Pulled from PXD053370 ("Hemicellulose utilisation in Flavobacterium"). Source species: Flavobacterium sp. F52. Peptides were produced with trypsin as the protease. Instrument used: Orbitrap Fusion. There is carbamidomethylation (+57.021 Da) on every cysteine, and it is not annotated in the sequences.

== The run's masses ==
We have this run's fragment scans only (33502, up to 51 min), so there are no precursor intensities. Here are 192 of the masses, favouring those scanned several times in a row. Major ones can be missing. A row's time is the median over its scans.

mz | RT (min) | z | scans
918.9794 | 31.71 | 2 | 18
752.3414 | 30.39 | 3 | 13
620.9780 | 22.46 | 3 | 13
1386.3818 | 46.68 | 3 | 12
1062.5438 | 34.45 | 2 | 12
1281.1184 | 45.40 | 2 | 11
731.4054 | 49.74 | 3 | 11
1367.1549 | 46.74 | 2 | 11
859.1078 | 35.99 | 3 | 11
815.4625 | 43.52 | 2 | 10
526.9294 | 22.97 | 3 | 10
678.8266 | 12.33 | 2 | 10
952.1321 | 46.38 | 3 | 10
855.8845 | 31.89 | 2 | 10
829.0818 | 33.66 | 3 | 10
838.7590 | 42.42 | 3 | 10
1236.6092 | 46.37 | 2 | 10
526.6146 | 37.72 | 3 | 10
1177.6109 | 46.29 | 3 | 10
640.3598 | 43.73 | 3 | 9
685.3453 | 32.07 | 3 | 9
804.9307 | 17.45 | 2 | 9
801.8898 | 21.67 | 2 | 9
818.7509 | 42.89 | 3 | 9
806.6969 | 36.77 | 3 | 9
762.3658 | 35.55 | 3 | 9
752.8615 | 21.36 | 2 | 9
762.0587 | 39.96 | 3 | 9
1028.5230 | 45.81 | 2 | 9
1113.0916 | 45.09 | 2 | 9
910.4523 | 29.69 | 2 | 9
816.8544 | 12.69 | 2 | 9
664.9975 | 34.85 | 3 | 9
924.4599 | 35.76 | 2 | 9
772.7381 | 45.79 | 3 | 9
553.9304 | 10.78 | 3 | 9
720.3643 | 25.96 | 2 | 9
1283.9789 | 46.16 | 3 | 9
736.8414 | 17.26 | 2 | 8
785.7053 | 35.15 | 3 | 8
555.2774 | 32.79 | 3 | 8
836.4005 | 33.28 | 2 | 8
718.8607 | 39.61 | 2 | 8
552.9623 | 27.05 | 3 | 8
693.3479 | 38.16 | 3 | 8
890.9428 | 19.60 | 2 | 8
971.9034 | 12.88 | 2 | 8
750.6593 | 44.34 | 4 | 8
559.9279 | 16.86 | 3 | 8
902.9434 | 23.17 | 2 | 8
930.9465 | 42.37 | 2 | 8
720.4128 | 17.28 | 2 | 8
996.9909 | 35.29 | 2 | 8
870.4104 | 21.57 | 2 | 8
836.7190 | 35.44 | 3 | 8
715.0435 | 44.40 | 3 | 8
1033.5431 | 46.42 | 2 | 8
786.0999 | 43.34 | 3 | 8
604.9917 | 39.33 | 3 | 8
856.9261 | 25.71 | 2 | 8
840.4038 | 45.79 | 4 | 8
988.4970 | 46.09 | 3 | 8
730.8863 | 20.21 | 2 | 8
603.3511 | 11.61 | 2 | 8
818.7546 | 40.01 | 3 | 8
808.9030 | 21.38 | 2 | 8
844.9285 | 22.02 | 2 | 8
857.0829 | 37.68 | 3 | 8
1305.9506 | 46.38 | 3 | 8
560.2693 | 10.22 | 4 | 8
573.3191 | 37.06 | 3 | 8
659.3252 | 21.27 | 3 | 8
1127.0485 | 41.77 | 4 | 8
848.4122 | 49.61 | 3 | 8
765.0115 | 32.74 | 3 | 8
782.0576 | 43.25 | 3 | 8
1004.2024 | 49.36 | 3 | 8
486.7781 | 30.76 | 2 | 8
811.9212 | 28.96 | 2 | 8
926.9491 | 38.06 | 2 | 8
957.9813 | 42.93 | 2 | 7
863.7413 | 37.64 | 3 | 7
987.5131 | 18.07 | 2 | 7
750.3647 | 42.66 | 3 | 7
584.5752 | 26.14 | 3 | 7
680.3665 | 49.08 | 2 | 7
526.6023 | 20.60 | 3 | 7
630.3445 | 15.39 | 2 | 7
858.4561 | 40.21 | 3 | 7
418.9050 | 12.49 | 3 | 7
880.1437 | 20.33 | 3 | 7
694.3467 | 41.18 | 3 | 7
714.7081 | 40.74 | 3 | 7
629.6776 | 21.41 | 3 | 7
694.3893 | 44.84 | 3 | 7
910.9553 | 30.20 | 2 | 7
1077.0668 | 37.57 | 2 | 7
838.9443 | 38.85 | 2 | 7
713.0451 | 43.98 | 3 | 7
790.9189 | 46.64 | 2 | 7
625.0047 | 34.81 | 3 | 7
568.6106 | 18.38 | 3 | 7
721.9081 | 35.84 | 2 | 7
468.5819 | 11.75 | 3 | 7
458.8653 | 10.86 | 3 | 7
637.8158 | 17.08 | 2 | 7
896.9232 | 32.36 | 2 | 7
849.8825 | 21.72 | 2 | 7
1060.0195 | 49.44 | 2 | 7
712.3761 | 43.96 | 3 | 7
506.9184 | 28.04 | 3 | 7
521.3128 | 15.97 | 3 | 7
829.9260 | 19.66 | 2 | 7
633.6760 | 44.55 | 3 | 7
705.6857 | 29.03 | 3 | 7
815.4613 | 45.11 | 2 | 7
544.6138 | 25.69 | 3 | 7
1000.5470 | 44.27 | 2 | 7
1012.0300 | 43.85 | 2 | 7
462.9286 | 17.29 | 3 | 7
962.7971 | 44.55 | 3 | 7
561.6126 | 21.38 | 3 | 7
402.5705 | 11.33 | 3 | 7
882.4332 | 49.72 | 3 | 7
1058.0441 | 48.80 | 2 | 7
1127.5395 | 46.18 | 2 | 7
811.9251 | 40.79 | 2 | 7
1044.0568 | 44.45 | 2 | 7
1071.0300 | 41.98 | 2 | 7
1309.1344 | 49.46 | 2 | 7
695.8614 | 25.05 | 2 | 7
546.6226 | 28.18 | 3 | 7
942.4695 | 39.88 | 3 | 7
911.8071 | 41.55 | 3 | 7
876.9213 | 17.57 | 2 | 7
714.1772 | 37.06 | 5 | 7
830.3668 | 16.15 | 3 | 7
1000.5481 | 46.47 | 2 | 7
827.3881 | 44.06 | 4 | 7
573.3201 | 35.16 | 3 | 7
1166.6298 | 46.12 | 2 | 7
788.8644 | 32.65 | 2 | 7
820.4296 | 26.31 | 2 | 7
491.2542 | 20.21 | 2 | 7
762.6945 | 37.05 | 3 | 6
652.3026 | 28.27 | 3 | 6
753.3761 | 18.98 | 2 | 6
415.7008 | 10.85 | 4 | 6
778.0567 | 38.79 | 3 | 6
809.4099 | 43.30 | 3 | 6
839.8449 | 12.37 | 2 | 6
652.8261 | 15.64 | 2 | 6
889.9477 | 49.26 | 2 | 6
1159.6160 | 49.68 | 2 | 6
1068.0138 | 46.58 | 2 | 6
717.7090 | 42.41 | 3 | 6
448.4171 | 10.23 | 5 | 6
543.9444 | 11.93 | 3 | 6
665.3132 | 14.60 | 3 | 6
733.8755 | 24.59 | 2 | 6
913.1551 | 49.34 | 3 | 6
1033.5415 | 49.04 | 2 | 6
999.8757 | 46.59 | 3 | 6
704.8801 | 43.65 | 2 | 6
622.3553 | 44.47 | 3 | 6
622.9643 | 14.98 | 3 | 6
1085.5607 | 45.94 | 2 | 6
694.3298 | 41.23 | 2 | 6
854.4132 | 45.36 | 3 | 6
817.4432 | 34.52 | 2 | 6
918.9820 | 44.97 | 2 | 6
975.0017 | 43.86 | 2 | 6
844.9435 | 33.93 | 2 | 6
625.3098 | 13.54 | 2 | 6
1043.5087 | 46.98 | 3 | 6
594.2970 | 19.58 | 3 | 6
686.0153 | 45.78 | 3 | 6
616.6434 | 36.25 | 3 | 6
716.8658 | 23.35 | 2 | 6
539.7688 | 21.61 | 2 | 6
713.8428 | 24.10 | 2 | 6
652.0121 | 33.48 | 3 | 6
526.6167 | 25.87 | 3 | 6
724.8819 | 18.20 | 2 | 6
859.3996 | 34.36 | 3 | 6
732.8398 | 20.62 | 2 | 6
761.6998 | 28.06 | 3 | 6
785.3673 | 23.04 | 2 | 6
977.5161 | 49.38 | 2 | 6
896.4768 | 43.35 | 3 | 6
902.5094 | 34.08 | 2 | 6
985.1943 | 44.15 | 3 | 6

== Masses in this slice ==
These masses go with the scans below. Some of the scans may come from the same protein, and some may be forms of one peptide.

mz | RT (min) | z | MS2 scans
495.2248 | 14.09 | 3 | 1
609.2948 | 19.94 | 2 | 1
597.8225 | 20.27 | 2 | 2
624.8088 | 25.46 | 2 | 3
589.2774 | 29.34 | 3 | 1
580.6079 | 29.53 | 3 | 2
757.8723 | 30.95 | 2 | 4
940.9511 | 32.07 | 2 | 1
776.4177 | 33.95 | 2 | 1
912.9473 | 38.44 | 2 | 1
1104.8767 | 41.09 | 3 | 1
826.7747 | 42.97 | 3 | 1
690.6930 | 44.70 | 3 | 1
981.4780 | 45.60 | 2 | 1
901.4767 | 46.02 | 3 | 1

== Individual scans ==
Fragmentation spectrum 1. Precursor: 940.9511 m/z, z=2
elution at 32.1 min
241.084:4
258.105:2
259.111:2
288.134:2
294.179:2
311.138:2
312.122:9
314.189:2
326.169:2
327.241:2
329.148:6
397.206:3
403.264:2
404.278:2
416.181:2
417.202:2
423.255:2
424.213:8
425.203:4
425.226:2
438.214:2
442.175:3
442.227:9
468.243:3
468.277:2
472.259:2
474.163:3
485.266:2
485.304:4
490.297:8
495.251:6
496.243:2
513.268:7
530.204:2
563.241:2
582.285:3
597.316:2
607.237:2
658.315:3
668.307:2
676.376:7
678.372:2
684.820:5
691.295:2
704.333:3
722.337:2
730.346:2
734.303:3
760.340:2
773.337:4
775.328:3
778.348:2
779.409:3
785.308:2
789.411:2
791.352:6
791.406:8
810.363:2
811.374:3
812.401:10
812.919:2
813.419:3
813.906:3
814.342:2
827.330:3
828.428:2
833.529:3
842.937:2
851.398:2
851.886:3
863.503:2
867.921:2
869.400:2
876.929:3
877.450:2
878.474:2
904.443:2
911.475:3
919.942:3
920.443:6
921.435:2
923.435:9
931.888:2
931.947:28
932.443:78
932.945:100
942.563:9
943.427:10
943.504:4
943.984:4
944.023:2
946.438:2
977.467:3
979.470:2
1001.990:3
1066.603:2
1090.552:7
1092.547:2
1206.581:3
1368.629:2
Explained peaks: 403.264 y3 +QKK, 490.297 y4 +S, 676.376 y5 +W, 791.406 y6 +D, 920.443 y7 +E, 977.467 y8 +G, 1090.552 y9 +L, 1368.629 y11 +YD, 684.820 y11 2+, 812.401 y14 2+ +ALA, 876.929 y15 2+ +E, 258.105 b2 +QE, 329.148 b3 +A, 442.227 b4 +L, 513.268 b5 +A, 791.352 b7 +YD, 904.443 b8 +L, 867.921 y15-H2O 2+, 241.084 b2-NH3, 311.138 b3-H2O, 312.122 b3-NH3, 424.213 b4-H2O, 425.203 b4-NH3, 495.251 b5-H2O, 496.243 b5-NH3, 658.315 b6-H2O, 773.337 b7-H2O, 485.266 a5, 931.947 precursor-H2O 2+, 932.443 precursor-NH3 2+, 932.945 precursor-NH3 2+ isotope
Potential peptides:
  QEALAYDLGEDWSQKK (confidence 0.99)

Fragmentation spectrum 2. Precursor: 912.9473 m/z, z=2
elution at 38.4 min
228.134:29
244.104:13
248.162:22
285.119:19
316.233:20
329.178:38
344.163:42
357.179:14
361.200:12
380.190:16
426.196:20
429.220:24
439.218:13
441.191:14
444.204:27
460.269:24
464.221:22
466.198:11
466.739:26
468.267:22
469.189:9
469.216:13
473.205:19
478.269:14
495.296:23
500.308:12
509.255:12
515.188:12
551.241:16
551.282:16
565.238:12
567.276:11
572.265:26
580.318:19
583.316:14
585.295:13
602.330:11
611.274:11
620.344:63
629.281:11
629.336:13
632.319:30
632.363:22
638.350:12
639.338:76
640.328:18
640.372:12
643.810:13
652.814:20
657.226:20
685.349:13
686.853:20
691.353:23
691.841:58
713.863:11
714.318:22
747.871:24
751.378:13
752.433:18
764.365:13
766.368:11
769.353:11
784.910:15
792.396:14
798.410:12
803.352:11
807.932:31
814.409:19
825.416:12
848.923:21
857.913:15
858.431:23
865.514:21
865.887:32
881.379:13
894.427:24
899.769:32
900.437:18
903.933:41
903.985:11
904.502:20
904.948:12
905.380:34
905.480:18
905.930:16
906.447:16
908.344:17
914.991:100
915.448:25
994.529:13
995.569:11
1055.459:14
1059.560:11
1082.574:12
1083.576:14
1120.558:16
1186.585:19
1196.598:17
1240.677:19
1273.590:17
Explained peaks: 439.218 y3 +YEK, 639.338 y5 +SL, 752.433 y6 +I, 865.514 y7 +L, 994.529 y8 +E, 1196.598 y10 +DS, 691.353 y12 2+ +QG, 444.204 b4, 572.265 b5 +Q, 629.281 b6 +G, 1273.590 b12, 426.196 b4-H2O, 611.274 b6-H2O, 1055.459 b10-H2O, 903.933 precursor-H2O 2+
Potential peptides:
  ENSLQGDSELISLYEK (confidence 0.99)

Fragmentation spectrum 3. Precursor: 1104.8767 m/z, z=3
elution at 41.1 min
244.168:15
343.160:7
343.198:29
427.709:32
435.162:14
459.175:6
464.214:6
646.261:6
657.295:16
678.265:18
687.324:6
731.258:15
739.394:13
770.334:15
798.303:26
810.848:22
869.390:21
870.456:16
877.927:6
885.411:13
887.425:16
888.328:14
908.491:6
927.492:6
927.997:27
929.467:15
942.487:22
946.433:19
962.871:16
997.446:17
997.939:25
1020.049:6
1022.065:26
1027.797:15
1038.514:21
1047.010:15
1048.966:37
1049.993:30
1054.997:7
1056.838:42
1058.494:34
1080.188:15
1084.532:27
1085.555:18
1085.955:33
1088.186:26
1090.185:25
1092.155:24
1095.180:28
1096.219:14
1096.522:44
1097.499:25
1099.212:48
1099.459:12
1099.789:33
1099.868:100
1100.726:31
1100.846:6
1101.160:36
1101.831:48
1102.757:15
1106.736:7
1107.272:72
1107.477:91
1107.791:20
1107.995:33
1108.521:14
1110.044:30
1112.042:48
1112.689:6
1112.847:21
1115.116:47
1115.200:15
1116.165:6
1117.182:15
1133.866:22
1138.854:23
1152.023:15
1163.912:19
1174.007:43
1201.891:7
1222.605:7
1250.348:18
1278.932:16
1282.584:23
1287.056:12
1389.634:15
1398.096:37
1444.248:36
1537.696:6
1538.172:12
Explained peaks: 908.491 y7, 870.456 y15 2+, 1222.605 y21 2+, 770.334 b7, 869.390 b8 +V
Potential peptides:
  TPDDNLNVFEEGEIPVLHEGAQPHWELVK (confidence 0.60)
  anything else (confidence 0.40)

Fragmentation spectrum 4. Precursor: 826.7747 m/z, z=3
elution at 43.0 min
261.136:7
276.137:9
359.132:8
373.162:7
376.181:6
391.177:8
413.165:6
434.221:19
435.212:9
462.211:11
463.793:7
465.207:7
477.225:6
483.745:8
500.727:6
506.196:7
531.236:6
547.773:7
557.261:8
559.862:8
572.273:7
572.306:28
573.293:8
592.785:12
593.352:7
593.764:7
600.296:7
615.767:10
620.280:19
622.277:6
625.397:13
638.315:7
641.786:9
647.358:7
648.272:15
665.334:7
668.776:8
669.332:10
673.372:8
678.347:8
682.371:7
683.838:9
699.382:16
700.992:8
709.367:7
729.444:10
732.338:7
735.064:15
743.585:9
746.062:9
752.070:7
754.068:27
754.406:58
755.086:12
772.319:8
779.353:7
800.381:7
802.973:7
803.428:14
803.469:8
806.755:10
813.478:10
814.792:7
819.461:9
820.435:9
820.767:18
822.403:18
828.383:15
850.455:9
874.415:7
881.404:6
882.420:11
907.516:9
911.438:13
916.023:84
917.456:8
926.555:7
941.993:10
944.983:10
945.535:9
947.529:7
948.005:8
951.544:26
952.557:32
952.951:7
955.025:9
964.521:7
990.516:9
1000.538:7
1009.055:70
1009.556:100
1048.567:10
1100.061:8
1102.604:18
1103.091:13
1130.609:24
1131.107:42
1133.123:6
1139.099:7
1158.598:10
Explained peaks: 376.181 y4, 572.306 y6 +PV, 813.478 y8 +LK, 926.555 y9 +I, 463.793 y9 2+, 625.397 y12 2+ +LPL, 729.444 y14 2+ +AH, 802.973 y15 2+ +F, 916.023 y17 2+ +PE, 951.544 y18 2+ +A, 1009.055 y19 2+ +D, 735.064 y20 3+ +W, 1130.609 y21 2+ +G, 754.068 y21 3+, 276.137 b3 +AFG, 462.211 b4 +W, 648.272 b6 +DA, 907.516 y17-NH3 2+, 1000.538 y19-NH3 2+, 620.280 a6, 820.767 precursor-H2O 3+, 359.132 internal-GWD, 391.177 internal-FGW, 413.165 internal-DAPE, 754.406 y21 3+ isotope, 803.469 y15 2+ isotope, 1009.556 y19 2+ isotope, 1131.107 y21 2+ isotope
Potential peptides:
  AFGWDAPEFAHLPLILKPVGN[+0.9840]GK (confidence 0.90)

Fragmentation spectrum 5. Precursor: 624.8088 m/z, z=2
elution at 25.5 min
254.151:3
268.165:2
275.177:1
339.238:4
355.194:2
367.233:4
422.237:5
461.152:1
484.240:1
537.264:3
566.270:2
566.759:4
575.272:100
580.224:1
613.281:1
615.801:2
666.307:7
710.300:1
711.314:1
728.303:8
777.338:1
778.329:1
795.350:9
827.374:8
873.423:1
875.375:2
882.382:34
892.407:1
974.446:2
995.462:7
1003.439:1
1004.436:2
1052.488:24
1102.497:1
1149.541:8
Explained peaks: 422.237 y3 +FQK, 537.264 y4 +D, 666.307 y5 +E, 795.350 y6 +E, 882.382 y7 +S, 995.462 y8 +I, 1052.488 y9 +G, 1149.541 y10 +P, 575.272 y10 2+, 254.151 b3 +VPG, 367.233 b4 +I, 827.374 b8, 974.446 b9 +F, 1102.497 b10 +Q, 777.338 y6-H2O, 778.329 y6-NH3, 566.270 y10-H2O 2+, 566.759 y10-NH3 2+, 339.238 a4, 615.801 precursor-H2O 2+, 268.165 internal-PGI, 355.194 internal-PGIS, 461.152 internal-SEED, 484.240 internal-PGISE, 613.281 internal-PGISEE
Potential peptides:
  VPGISEEDFQK (confidence 0.99)

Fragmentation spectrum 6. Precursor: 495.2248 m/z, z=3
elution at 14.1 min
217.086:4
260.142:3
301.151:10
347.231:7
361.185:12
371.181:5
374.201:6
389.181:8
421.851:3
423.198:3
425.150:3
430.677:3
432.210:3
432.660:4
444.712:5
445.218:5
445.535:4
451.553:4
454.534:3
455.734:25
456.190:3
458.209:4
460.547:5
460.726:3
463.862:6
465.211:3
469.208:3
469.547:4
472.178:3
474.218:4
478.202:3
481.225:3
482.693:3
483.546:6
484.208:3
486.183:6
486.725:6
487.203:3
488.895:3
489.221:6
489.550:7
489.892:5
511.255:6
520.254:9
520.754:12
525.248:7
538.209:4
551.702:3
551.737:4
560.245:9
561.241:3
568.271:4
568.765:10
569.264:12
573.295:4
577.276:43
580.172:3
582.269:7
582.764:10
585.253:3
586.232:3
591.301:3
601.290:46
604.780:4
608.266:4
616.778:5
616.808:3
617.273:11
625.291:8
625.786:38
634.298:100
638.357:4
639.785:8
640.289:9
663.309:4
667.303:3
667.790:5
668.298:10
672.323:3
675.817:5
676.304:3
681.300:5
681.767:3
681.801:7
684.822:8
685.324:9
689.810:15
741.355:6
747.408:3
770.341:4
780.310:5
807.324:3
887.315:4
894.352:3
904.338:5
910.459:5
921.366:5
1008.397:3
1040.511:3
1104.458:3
Explained peaks: 347.231 y3 +SLK, 591.301 y5 +ED, 747.408 y6 +R, 374.201 y6 2+, 910.459 y7 +Y, 455.734 y7 2+, 520.254 y8 2+ +E, 577.276 y9 2+ +N, 634.298 y10 2+ +N, 423.198 y10 3+, 684.822 y11 2+ +T, 217.086 b2 +DT, 573.295 y5-H2O, 511.255 y8-H2O 2+, 568.271 y9-H2O 2+, 568.765 y9-NH3 2+, 625.291 y10-H2O 2+, 625.786 y10-NH3 2+, 675.817 y11-H2O 2+, 676.304 y11-NH3 2+, 489.221 precursor-H2O 3+, 489.550 precursor-NH3 3+, 569.264 y9-NH3 2+ isotope, 685.324 y11 2+ isotope
Potential peptides:
  DTNNEYREDSLK (confidence 0.99)

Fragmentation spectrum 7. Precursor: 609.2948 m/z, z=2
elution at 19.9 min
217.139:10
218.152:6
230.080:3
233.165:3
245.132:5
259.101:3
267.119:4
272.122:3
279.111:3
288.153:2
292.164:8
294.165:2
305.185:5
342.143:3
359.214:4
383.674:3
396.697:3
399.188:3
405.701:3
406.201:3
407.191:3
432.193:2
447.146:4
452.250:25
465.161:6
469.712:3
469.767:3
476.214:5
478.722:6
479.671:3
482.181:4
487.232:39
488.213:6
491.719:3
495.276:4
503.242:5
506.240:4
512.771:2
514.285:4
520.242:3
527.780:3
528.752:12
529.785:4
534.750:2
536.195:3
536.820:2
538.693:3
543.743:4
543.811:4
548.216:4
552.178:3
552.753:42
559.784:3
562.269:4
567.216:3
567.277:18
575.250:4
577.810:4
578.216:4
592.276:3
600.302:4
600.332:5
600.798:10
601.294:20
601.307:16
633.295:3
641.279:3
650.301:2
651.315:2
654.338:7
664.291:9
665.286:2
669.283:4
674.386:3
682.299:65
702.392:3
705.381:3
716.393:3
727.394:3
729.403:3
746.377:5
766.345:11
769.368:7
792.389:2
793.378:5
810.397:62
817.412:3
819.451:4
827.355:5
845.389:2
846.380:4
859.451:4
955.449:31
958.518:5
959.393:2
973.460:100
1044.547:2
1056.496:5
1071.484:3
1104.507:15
Explained peaks: 218.152 y2 +AK, 305.185 y3 +S, 452.250 y4 +F, 567.277 y5 +D, 682.299 y6 +D, 810.397 y7 +K, 405.701 y7 2+, 973.460 y8 +Y, 487.232 y8 2+, 1104.507 y9 +M, 552.753 y9 2+, 245.132 b2 +LM, 651.315 b5 +YKD, 766.345 b6 +D, 383.674 b6 2+, 1071.484 b9 +FSA, 288.153 y3-NH3, 664.291 y6-H2O, 665.286 y6-NH3, 792.389 y7-H2O, 793.378 y7-NH3, 396.697 y7-H2O 2+, 955.449 y8-H2O, 478.722 y8-NH3 2+, 543.743 y9-H2O 2+, 633.295 b5-H2O, 491.719 b8-H2O 2+, 217.139 a2, 600.302 precursor-H2O 2+, 292.164 internal-YK, 407.191 internal-YKD, 465.161 internal-DDFS
Potential peptides:
  LMYKDDFSAK (confidence 0.99)

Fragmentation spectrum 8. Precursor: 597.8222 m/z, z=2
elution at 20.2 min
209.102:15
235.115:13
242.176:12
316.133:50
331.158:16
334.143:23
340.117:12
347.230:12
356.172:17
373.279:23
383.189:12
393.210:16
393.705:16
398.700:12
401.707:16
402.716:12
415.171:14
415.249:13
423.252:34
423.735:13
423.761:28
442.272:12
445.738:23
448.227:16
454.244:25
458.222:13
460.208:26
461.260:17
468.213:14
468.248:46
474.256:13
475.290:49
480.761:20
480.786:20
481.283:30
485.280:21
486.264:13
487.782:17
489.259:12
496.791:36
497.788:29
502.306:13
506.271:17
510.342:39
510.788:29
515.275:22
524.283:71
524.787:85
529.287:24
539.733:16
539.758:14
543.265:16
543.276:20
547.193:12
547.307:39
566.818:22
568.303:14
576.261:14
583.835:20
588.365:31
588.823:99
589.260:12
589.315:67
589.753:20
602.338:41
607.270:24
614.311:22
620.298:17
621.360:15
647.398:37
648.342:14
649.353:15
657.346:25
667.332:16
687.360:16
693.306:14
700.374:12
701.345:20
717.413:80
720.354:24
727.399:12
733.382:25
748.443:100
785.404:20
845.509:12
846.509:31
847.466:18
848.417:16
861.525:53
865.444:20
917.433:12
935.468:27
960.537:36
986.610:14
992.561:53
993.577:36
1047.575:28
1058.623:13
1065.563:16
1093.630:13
Explained peaks: 347.230 y3 +SLK, 475.290 y4 +Q, 588.365 y5 +I, 717.413 y6 +E, 845.509 y7 +K, 423.252 y7 2+, 960.537 y8 +D, 1047.575 y9 +S, 524.283 y9 2+, 607.270 b5, 720.354 b6 +I, 848.417 b7 +Q, 700.374 y6-NH3, 515.275 y9-H2O 2+, 589.260 b5-H2O, 917.433 b8-H2O, 588.823 precursor-H2O 2+, 589.315 precursor-NH3 2+, 331.158 internal-SDK, 458.222 internal-EIQS, 524.787 y9 2+ isotope
Potential peptides:
  FSDKEIQSLK (confidence 0.99)

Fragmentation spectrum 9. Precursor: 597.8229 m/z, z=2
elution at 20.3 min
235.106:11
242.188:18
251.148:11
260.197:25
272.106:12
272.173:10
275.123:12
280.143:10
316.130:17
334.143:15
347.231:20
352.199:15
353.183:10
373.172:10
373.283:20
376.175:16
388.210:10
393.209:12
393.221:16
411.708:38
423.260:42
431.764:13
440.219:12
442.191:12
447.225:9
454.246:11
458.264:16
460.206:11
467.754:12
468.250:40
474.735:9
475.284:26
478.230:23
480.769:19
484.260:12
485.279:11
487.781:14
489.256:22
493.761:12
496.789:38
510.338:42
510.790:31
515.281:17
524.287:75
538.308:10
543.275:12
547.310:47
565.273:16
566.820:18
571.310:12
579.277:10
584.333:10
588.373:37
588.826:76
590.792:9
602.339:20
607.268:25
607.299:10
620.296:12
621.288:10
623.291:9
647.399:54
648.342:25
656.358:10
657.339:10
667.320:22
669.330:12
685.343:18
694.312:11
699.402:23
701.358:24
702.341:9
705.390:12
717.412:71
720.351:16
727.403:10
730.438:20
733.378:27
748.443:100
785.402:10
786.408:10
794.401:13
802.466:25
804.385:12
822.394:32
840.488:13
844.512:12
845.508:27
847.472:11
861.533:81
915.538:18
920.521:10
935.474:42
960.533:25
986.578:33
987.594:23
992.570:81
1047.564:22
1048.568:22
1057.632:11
Same precursor as scan 8 and at about the same time. The peaks in common include scan 8's y4, y5, y6, y7, y7 2+, y8, y9 and y9 2+.
Explained peaks: 260.197 y2 +LK, 347.231 y3 +S, 475.284 y4 +Q, 588.373 y5 +I, 717.412 y6 +E, 845.508 y7 +K, 423.260 y7 2+, 960.533 y8 +D, 480.769 y8 2+, 1047.564 y9 +S, 524.287 y9 2+, 235.106 b2 +FS, 478.230 b4 +DK, 607.268 b5 +E, 720.351 b6 +I, 242.188 y2-H2O, 458.264 y4-NH3, 699.402 y6-H2O, 515.281 y9-H2O 2+, 702.341 b6-H2O, 579.277 a5, 588.826 precursor-H2O 2+, 373.172 internal-DKE, 1048.568 y9 isotope
Potential peptides:
  FSDKEIQSLK (confidence 0.99)

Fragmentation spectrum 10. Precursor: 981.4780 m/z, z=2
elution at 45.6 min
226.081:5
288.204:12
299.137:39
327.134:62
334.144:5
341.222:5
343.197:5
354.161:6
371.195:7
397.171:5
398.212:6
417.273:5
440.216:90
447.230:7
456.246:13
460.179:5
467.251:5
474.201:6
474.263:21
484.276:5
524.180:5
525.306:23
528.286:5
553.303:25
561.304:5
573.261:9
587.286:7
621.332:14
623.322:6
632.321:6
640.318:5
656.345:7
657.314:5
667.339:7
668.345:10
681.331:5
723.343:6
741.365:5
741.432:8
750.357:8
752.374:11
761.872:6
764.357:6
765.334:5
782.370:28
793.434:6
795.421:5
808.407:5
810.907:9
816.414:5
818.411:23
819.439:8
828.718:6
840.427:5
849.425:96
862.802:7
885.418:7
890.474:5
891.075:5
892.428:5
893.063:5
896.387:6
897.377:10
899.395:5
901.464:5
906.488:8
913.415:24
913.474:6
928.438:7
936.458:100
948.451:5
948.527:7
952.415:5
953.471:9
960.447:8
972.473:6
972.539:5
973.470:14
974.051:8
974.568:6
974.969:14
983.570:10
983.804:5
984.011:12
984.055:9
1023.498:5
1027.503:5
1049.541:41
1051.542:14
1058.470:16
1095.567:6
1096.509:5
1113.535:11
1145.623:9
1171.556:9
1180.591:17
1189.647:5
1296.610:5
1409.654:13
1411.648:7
Explained peaks: 288.204 y2 +LR, 474.263 y4 +AD, 621.332 y5 +F, 752.374 y6 +M, 849.425 y7 +P, 936.458 y8 +S, 1049.541 y9 +L, 1180.591 y10 +M, 1409.654 y12 +ND, 761.872 y13 2+ +I, 818.411 y14 2+ +L, 327.134 b2 +YY, 440.216 b3 +L, 553.303 b4 +I, 667.339 b5 +N, 782.370 b6 +D, 913.415 b7 +M, 1113.535 b9 +LS, 764.357 b6-H2O, 765.334 b6-NH3, 896.387 b7-NH3, 1096.509 b9-NH3, 299.137 a2, 525.306 a4, 885.418 a7, 972.473 precursor-H2O 2+, 456.246 internal-LIND, 474.201 internal-INDM
Potential peptides:
  YYLINDMLSPMFADLR (confidence 0.99)

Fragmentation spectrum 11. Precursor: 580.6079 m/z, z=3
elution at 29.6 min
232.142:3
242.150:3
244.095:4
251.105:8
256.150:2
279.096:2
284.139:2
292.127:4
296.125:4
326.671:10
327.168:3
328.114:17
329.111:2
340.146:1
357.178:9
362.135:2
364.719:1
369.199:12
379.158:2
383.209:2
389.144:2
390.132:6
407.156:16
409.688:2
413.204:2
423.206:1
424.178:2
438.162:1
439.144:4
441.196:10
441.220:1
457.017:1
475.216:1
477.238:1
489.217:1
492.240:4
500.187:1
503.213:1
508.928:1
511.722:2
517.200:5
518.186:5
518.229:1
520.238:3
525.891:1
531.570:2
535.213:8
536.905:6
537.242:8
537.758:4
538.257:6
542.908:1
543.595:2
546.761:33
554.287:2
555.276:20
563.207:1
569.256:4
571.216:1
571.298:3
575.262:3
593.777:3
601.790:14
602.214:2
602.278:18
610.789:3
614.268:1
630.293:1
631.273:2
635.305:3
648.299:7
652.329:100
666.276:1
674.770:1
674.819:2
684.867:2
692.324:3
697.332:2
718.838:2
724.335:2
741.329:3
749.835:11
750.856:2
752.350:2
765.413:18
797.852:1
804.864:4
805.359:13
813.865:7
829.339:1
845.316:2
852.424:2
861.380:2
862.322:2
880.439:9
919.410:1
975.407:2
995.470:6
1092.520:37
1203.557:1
Explained peaks: 232.142 y2 +GR, 369.199 y3 +H, 555.276 y4 +W, 652.329 y5 +P, 326.671 y5 2+, 765.413 y6 +L, 383.209 y6 2+, 880.439 y7 +D, 995.470 y8 +D, 1092.520 y9 +P, 546.761 y9 2+, 610.789 y10 2+ +Q, 692.324 y11 2+ +Y, 749.835 y12 2+ +D, 813.865 y13 2+ +Q, 242.150 b2 +IQ, 357.178 b3 +D, 520.238 b4 +Y, 648.299 b5 +Q, 975.407 b8 +PDD, 538.257 y4-NH3, 635.305 y5-NH3, 537.758 y9-H2O 2+, 1203.557 y10-NH3, 601.790 y10-H2O 2+, 602.278 y10-NH3 2+, 741.329 y12-NH3 2+, 804.864 y13-H2O 2+, 805.359 y13-NH3 2+, 340.146 b3-NH3, 503.213 b4-NH3, 630.293 b5-H2O, 631.273 b5-NH3, 492.240 a4, 279.096 internal-DY, 284.139 internal-PW, 292.127 internal-YQ, 328.114 internal-PDD, 407.156 internal-QDY, 441.196 internal-PDDL, 535.213 internal-QDYQ
Potential peptides:
  IQDYQPDDLPWHGR (confidence 0.99)

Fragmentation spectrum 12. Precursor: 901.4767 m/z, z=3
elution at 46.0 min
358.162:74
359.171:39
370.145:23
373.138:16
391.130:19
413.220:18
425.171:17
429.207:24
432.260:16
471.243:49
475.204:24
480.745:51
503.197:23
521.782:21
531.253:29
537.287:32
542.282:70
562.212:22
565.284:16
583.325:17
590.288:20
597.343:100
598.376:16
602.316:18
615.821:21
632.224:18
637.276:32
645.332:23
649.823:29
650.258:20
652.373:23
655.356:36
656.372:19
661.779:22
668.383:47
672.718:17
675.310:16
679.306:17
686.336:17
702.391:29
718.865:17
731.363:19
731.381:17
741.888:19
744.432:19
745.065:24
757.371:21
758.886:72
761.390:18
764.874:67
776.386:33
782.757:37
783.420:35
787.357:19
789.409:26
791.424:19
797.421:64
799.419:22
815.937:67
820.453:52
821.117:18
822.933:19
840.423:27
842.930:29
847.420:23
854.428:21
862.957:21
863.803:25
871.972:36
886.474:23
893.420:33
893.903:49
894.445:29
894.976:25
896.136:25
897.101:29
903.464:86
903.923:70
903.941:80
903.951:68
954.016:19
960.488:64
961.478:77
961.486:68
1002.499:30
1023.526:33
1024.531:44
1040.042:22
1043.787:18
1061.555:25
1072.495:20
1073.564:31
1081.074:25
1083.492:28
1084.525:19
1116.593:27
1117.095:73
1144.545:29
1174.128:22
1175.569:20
Explained peaks: 597.343 y5, 668.383 y6 +A, 797.421 y7 +E, 960.488 y8 +Y, 480.745 y8 2+, 1073.564 y9 +L, 537.287 y9 2+, 1024.531 y17 2+, 1081.074 y18 2+ +I, 1116.593 y19 2+ +A, 358.162 b3 +DEI, 471.243 b4 +I, 542.282 b5 +A, 655.356 b6 +I, 758.886 b13 2+, 871.972 b15 2+ +LL, 521.782 b9-H2O 2+, 862.957 b15-H2O 2+, 961.486 y8 isotope
Potential peptides:
  DEIIAIYNKPLMDLLYEAATIHR (confidence 0.90)

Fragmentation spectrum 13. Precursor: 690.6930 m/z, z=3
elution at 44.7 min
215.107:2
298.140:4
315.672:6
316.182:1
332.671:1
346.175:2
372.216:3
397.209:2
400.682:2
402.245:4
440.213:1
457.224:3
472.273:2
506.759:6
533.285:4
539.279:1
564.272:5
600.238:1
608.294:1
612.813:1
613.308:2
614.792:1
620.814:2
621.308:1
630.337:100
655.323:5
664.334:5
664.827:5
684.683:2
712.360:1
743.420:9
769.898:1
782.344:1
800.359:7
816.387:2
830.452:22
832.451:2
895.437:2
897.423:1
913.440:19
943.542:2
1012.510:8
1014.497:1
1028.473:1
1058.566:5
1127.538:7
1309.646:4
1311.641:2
Explained peaks: 402.245 y3 +LNR, 533.285 y4 +M, 630.337 y5 +P, 315.672 y5 2+, 743.420 y6 +L, 372.216 y6 2+, 830.452 y7 +S, 943.542 y8 +L, 472.273 y8 2+, 1058.566 y9 +D, 539.279 b5, 800.359 b7 +CT, 913.440 b8 +L, 1012.510 b9 +V, 1127.538 b10 +D, 613.308 y5-NH3, 782.344 b7-H2O, 895.437 b8-H2O, 1309.646 b12-H2O, 440.213 internal-PDLN
Potential peptides:
  VPDLNCTLVDLSLPMLNR (confidence 0.98)

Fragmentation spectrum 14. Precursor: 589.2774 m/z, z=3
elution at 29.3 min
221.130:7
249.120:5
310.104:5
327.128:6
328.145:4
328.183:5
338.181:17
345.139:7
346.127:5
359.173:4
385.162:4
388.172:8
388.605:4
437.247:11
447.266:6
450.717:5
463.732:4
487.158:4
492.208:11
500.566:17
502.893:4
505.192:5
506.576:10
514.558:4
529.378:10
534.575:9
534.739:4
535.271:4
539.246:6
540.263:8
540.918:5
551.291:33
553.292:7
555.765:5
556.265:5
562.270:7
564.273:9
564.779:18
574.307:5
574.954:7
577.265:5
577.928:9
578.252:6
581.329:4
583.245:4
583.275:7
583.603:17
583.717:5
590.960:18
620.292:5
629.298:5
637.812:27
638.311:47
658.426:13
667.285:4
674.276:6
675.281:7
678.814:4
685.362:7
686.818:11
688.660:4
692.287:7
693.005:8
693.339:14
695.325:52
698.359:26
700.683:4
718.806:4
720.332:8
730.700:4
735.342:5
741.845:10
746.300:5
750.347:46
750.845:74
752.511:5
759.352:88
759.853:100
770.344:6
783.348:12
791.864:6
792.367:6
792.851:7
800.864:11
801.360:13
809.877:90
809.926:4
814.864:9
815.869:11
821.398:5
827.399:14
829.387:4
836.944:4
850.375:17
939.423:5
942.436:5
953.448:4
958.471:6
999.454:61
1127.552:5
Explained peaks: 338.181 y2 +YR, 437.247 y3 +V, 551.291 y4 +N, 698.359 y5 +F, 827.399 y6 +E, 942.436 y7 +D, 999.454 y8 +G, 1127.552 y9 +K, 564.273 y9 2+, 637.812 y10 2+ +F, 695.325 y11 2+ +D, 759.352 y12 2+ +Q, 809.877 y13 2+ +T, 249.120 b2 +FT, 492.208 b4 +QD, 939.423 b8, 534.739 b9 2+ +E, 555.765 y9-NH3 2+, 629.298 y10-NH3 2+, 686.818 y11-NH3 2+, 750.845 y12-NH3 2+, 800.864 y13-H2O 2+, 801.360 y13-NH3 2+, 359.173 b3-H2O, 750.347 b6-NH3, 221.130 a2, 583.275 precursor-H2O 3+, 583.603 precursor-NH3 3+, 327.128 internal-TQD-H2O, 345.139 internal-TQD, 556.265 y9-NH3 2+ isotope, 759.853 y12 2+ isotope
Potential peptides:
  FTQDFKGDEFNVYR (confidence 0.99)

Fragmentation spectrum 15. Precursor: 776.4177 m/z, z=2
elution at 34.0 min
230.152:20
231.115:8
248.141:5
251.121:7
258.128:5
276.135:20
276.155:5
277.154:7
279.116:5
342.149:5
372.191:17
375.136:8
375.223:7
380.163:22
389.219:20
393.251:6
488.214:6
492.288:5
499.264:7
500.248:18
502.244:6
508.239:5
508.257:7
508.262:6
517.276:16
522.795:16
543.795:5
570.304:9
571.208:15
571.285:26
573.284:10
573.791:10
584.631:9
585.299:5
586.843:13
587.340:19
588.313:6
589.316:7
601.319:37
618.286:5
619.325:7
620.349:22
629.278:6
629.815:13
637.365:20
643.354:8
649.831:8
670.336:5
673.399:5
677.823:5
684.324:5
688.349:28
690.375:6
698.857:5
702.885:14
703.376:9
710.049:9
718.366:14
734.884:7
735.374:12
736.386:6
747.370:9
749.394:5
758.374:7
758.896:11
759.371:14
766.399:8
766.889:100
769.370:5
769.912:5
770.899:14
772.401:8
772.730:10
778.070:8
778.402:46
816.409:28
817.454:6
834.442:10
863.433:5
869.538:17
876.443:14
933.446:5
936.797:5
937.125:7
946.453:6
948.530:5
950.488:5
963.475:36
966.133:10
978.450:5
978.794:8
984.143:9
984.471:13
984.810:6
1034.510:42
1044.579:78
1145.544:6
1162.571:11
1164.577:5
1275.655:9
Explained peaks: 492.288 y4, 620.349 y5 +Q, 735.374 y6 +D, 834.442 y7 +V, 1044.579 y9 +PL, 522.795 y9 2+, 586.843 y10 2+ +K, 637.365 y11 2+ +T, 702.885 y12 2+ +M, 279.116 b2 +FM, 380.163 b3 +T, 508.257 b4 +K, 817.454 b7 +PLV, 251.121 a2, 587.340 y10 2+ isotope
Potential peptides:
  FMTKPLVDQGIFR (confidence 0.99)
Looks chimeric with: QFLQAFQSPEVEK, 2+, precursor 775.89. Ions: 276.135 b2, 276.155 y2, 375.223 y3, 389.219 b3, 517.276 b4, 588.313 b5, 601.319 y5, 688.349 y6, 816.409 y7, 863.433 b7, 963.475 y8, 1034.510 y9, 1162.571 y10, 1275.655 y11

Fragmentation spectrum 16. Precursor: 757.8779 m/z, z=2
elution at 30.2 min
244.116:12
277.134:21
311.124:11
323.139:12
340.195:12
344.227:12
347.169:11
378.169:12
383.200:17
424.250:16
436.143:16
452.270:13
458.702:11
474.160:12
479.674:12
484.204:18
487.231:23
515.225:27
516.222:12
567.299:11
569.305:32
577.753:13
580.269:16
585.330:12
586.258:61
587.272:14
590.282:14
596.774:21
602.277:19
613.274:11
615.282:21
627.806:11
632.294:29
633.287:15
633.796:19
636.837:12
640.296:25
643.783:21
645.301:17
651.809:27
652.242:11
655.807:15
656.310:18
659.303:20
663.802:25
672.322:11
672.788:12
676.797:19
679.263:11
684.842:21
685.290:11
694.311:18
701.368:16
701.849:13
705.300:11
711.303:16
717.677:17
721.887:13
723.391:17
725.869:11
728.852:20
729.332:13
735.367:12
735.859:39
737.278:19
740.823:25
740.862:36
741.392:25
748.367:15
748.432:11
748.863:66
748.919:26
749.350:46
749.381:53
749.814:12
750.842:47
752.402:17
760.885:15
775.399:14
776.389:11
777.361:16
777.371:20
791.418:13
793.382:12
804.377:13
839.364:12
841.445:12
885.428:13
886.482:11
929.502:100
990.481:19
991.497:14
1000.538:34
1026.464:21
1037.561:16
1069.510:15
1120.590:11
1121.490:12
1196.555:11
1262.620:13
Explained peaks: 929.502 y8, 1000.538 y9 +A, 569.305 y10 2+ +H, 378.169 b3 +DYV, 515.225 b4 +H, 586.258 b5 +A, 1120.590 y10-NH3, 487.231 a4, 749.381 precursor-NH3 2+
Potential peptides:
  DYVHAPNLTELSR (confidence 0.90)

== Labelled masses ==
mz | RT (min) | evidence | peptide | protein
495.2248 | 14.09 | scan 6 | DTNNEYREDSLK | -
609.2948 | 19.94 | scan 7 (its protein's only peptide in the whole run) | LMYKDDFSAK | CubicO group peptidase, beta-lactamase class C family (A0ABY0LUA5) (rests on one peptide)
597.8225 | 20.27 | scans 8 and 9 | FSDKEIQSLK | -
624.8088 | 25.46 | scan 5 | VPGISEEDFQK | -
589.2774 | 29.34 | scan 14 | FTQDFKGDEFNVYR | -
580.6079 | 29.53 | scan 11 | IQDYQPDDLPWHGR | -
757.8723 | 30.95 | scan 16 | DYVHAPNLTELSR | -
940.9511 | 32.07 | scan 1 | QEALAYDLGEDWSQKK | -
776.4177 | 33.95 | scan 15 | FMTKPLVDQGIFR | -
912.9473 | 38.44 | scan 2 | ENSLQGDSELISLYEK | -
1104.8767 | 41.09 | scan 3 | TPDDNLNVFEEGEIPVLHEGAQPHWELVK (uncertain) | -
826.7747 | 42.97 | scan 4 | AFGWDAPEFAHLPLILKPVGN[+0.9840]GK | -
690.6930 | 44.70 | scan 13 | VPDLNCTLVDLSLPMLNR | -
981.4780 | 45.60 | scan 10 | YYLINDMLSPMFADLR | -
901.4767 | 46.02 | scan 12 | DEIIAIYNKPLMDLLYEAATIHR | -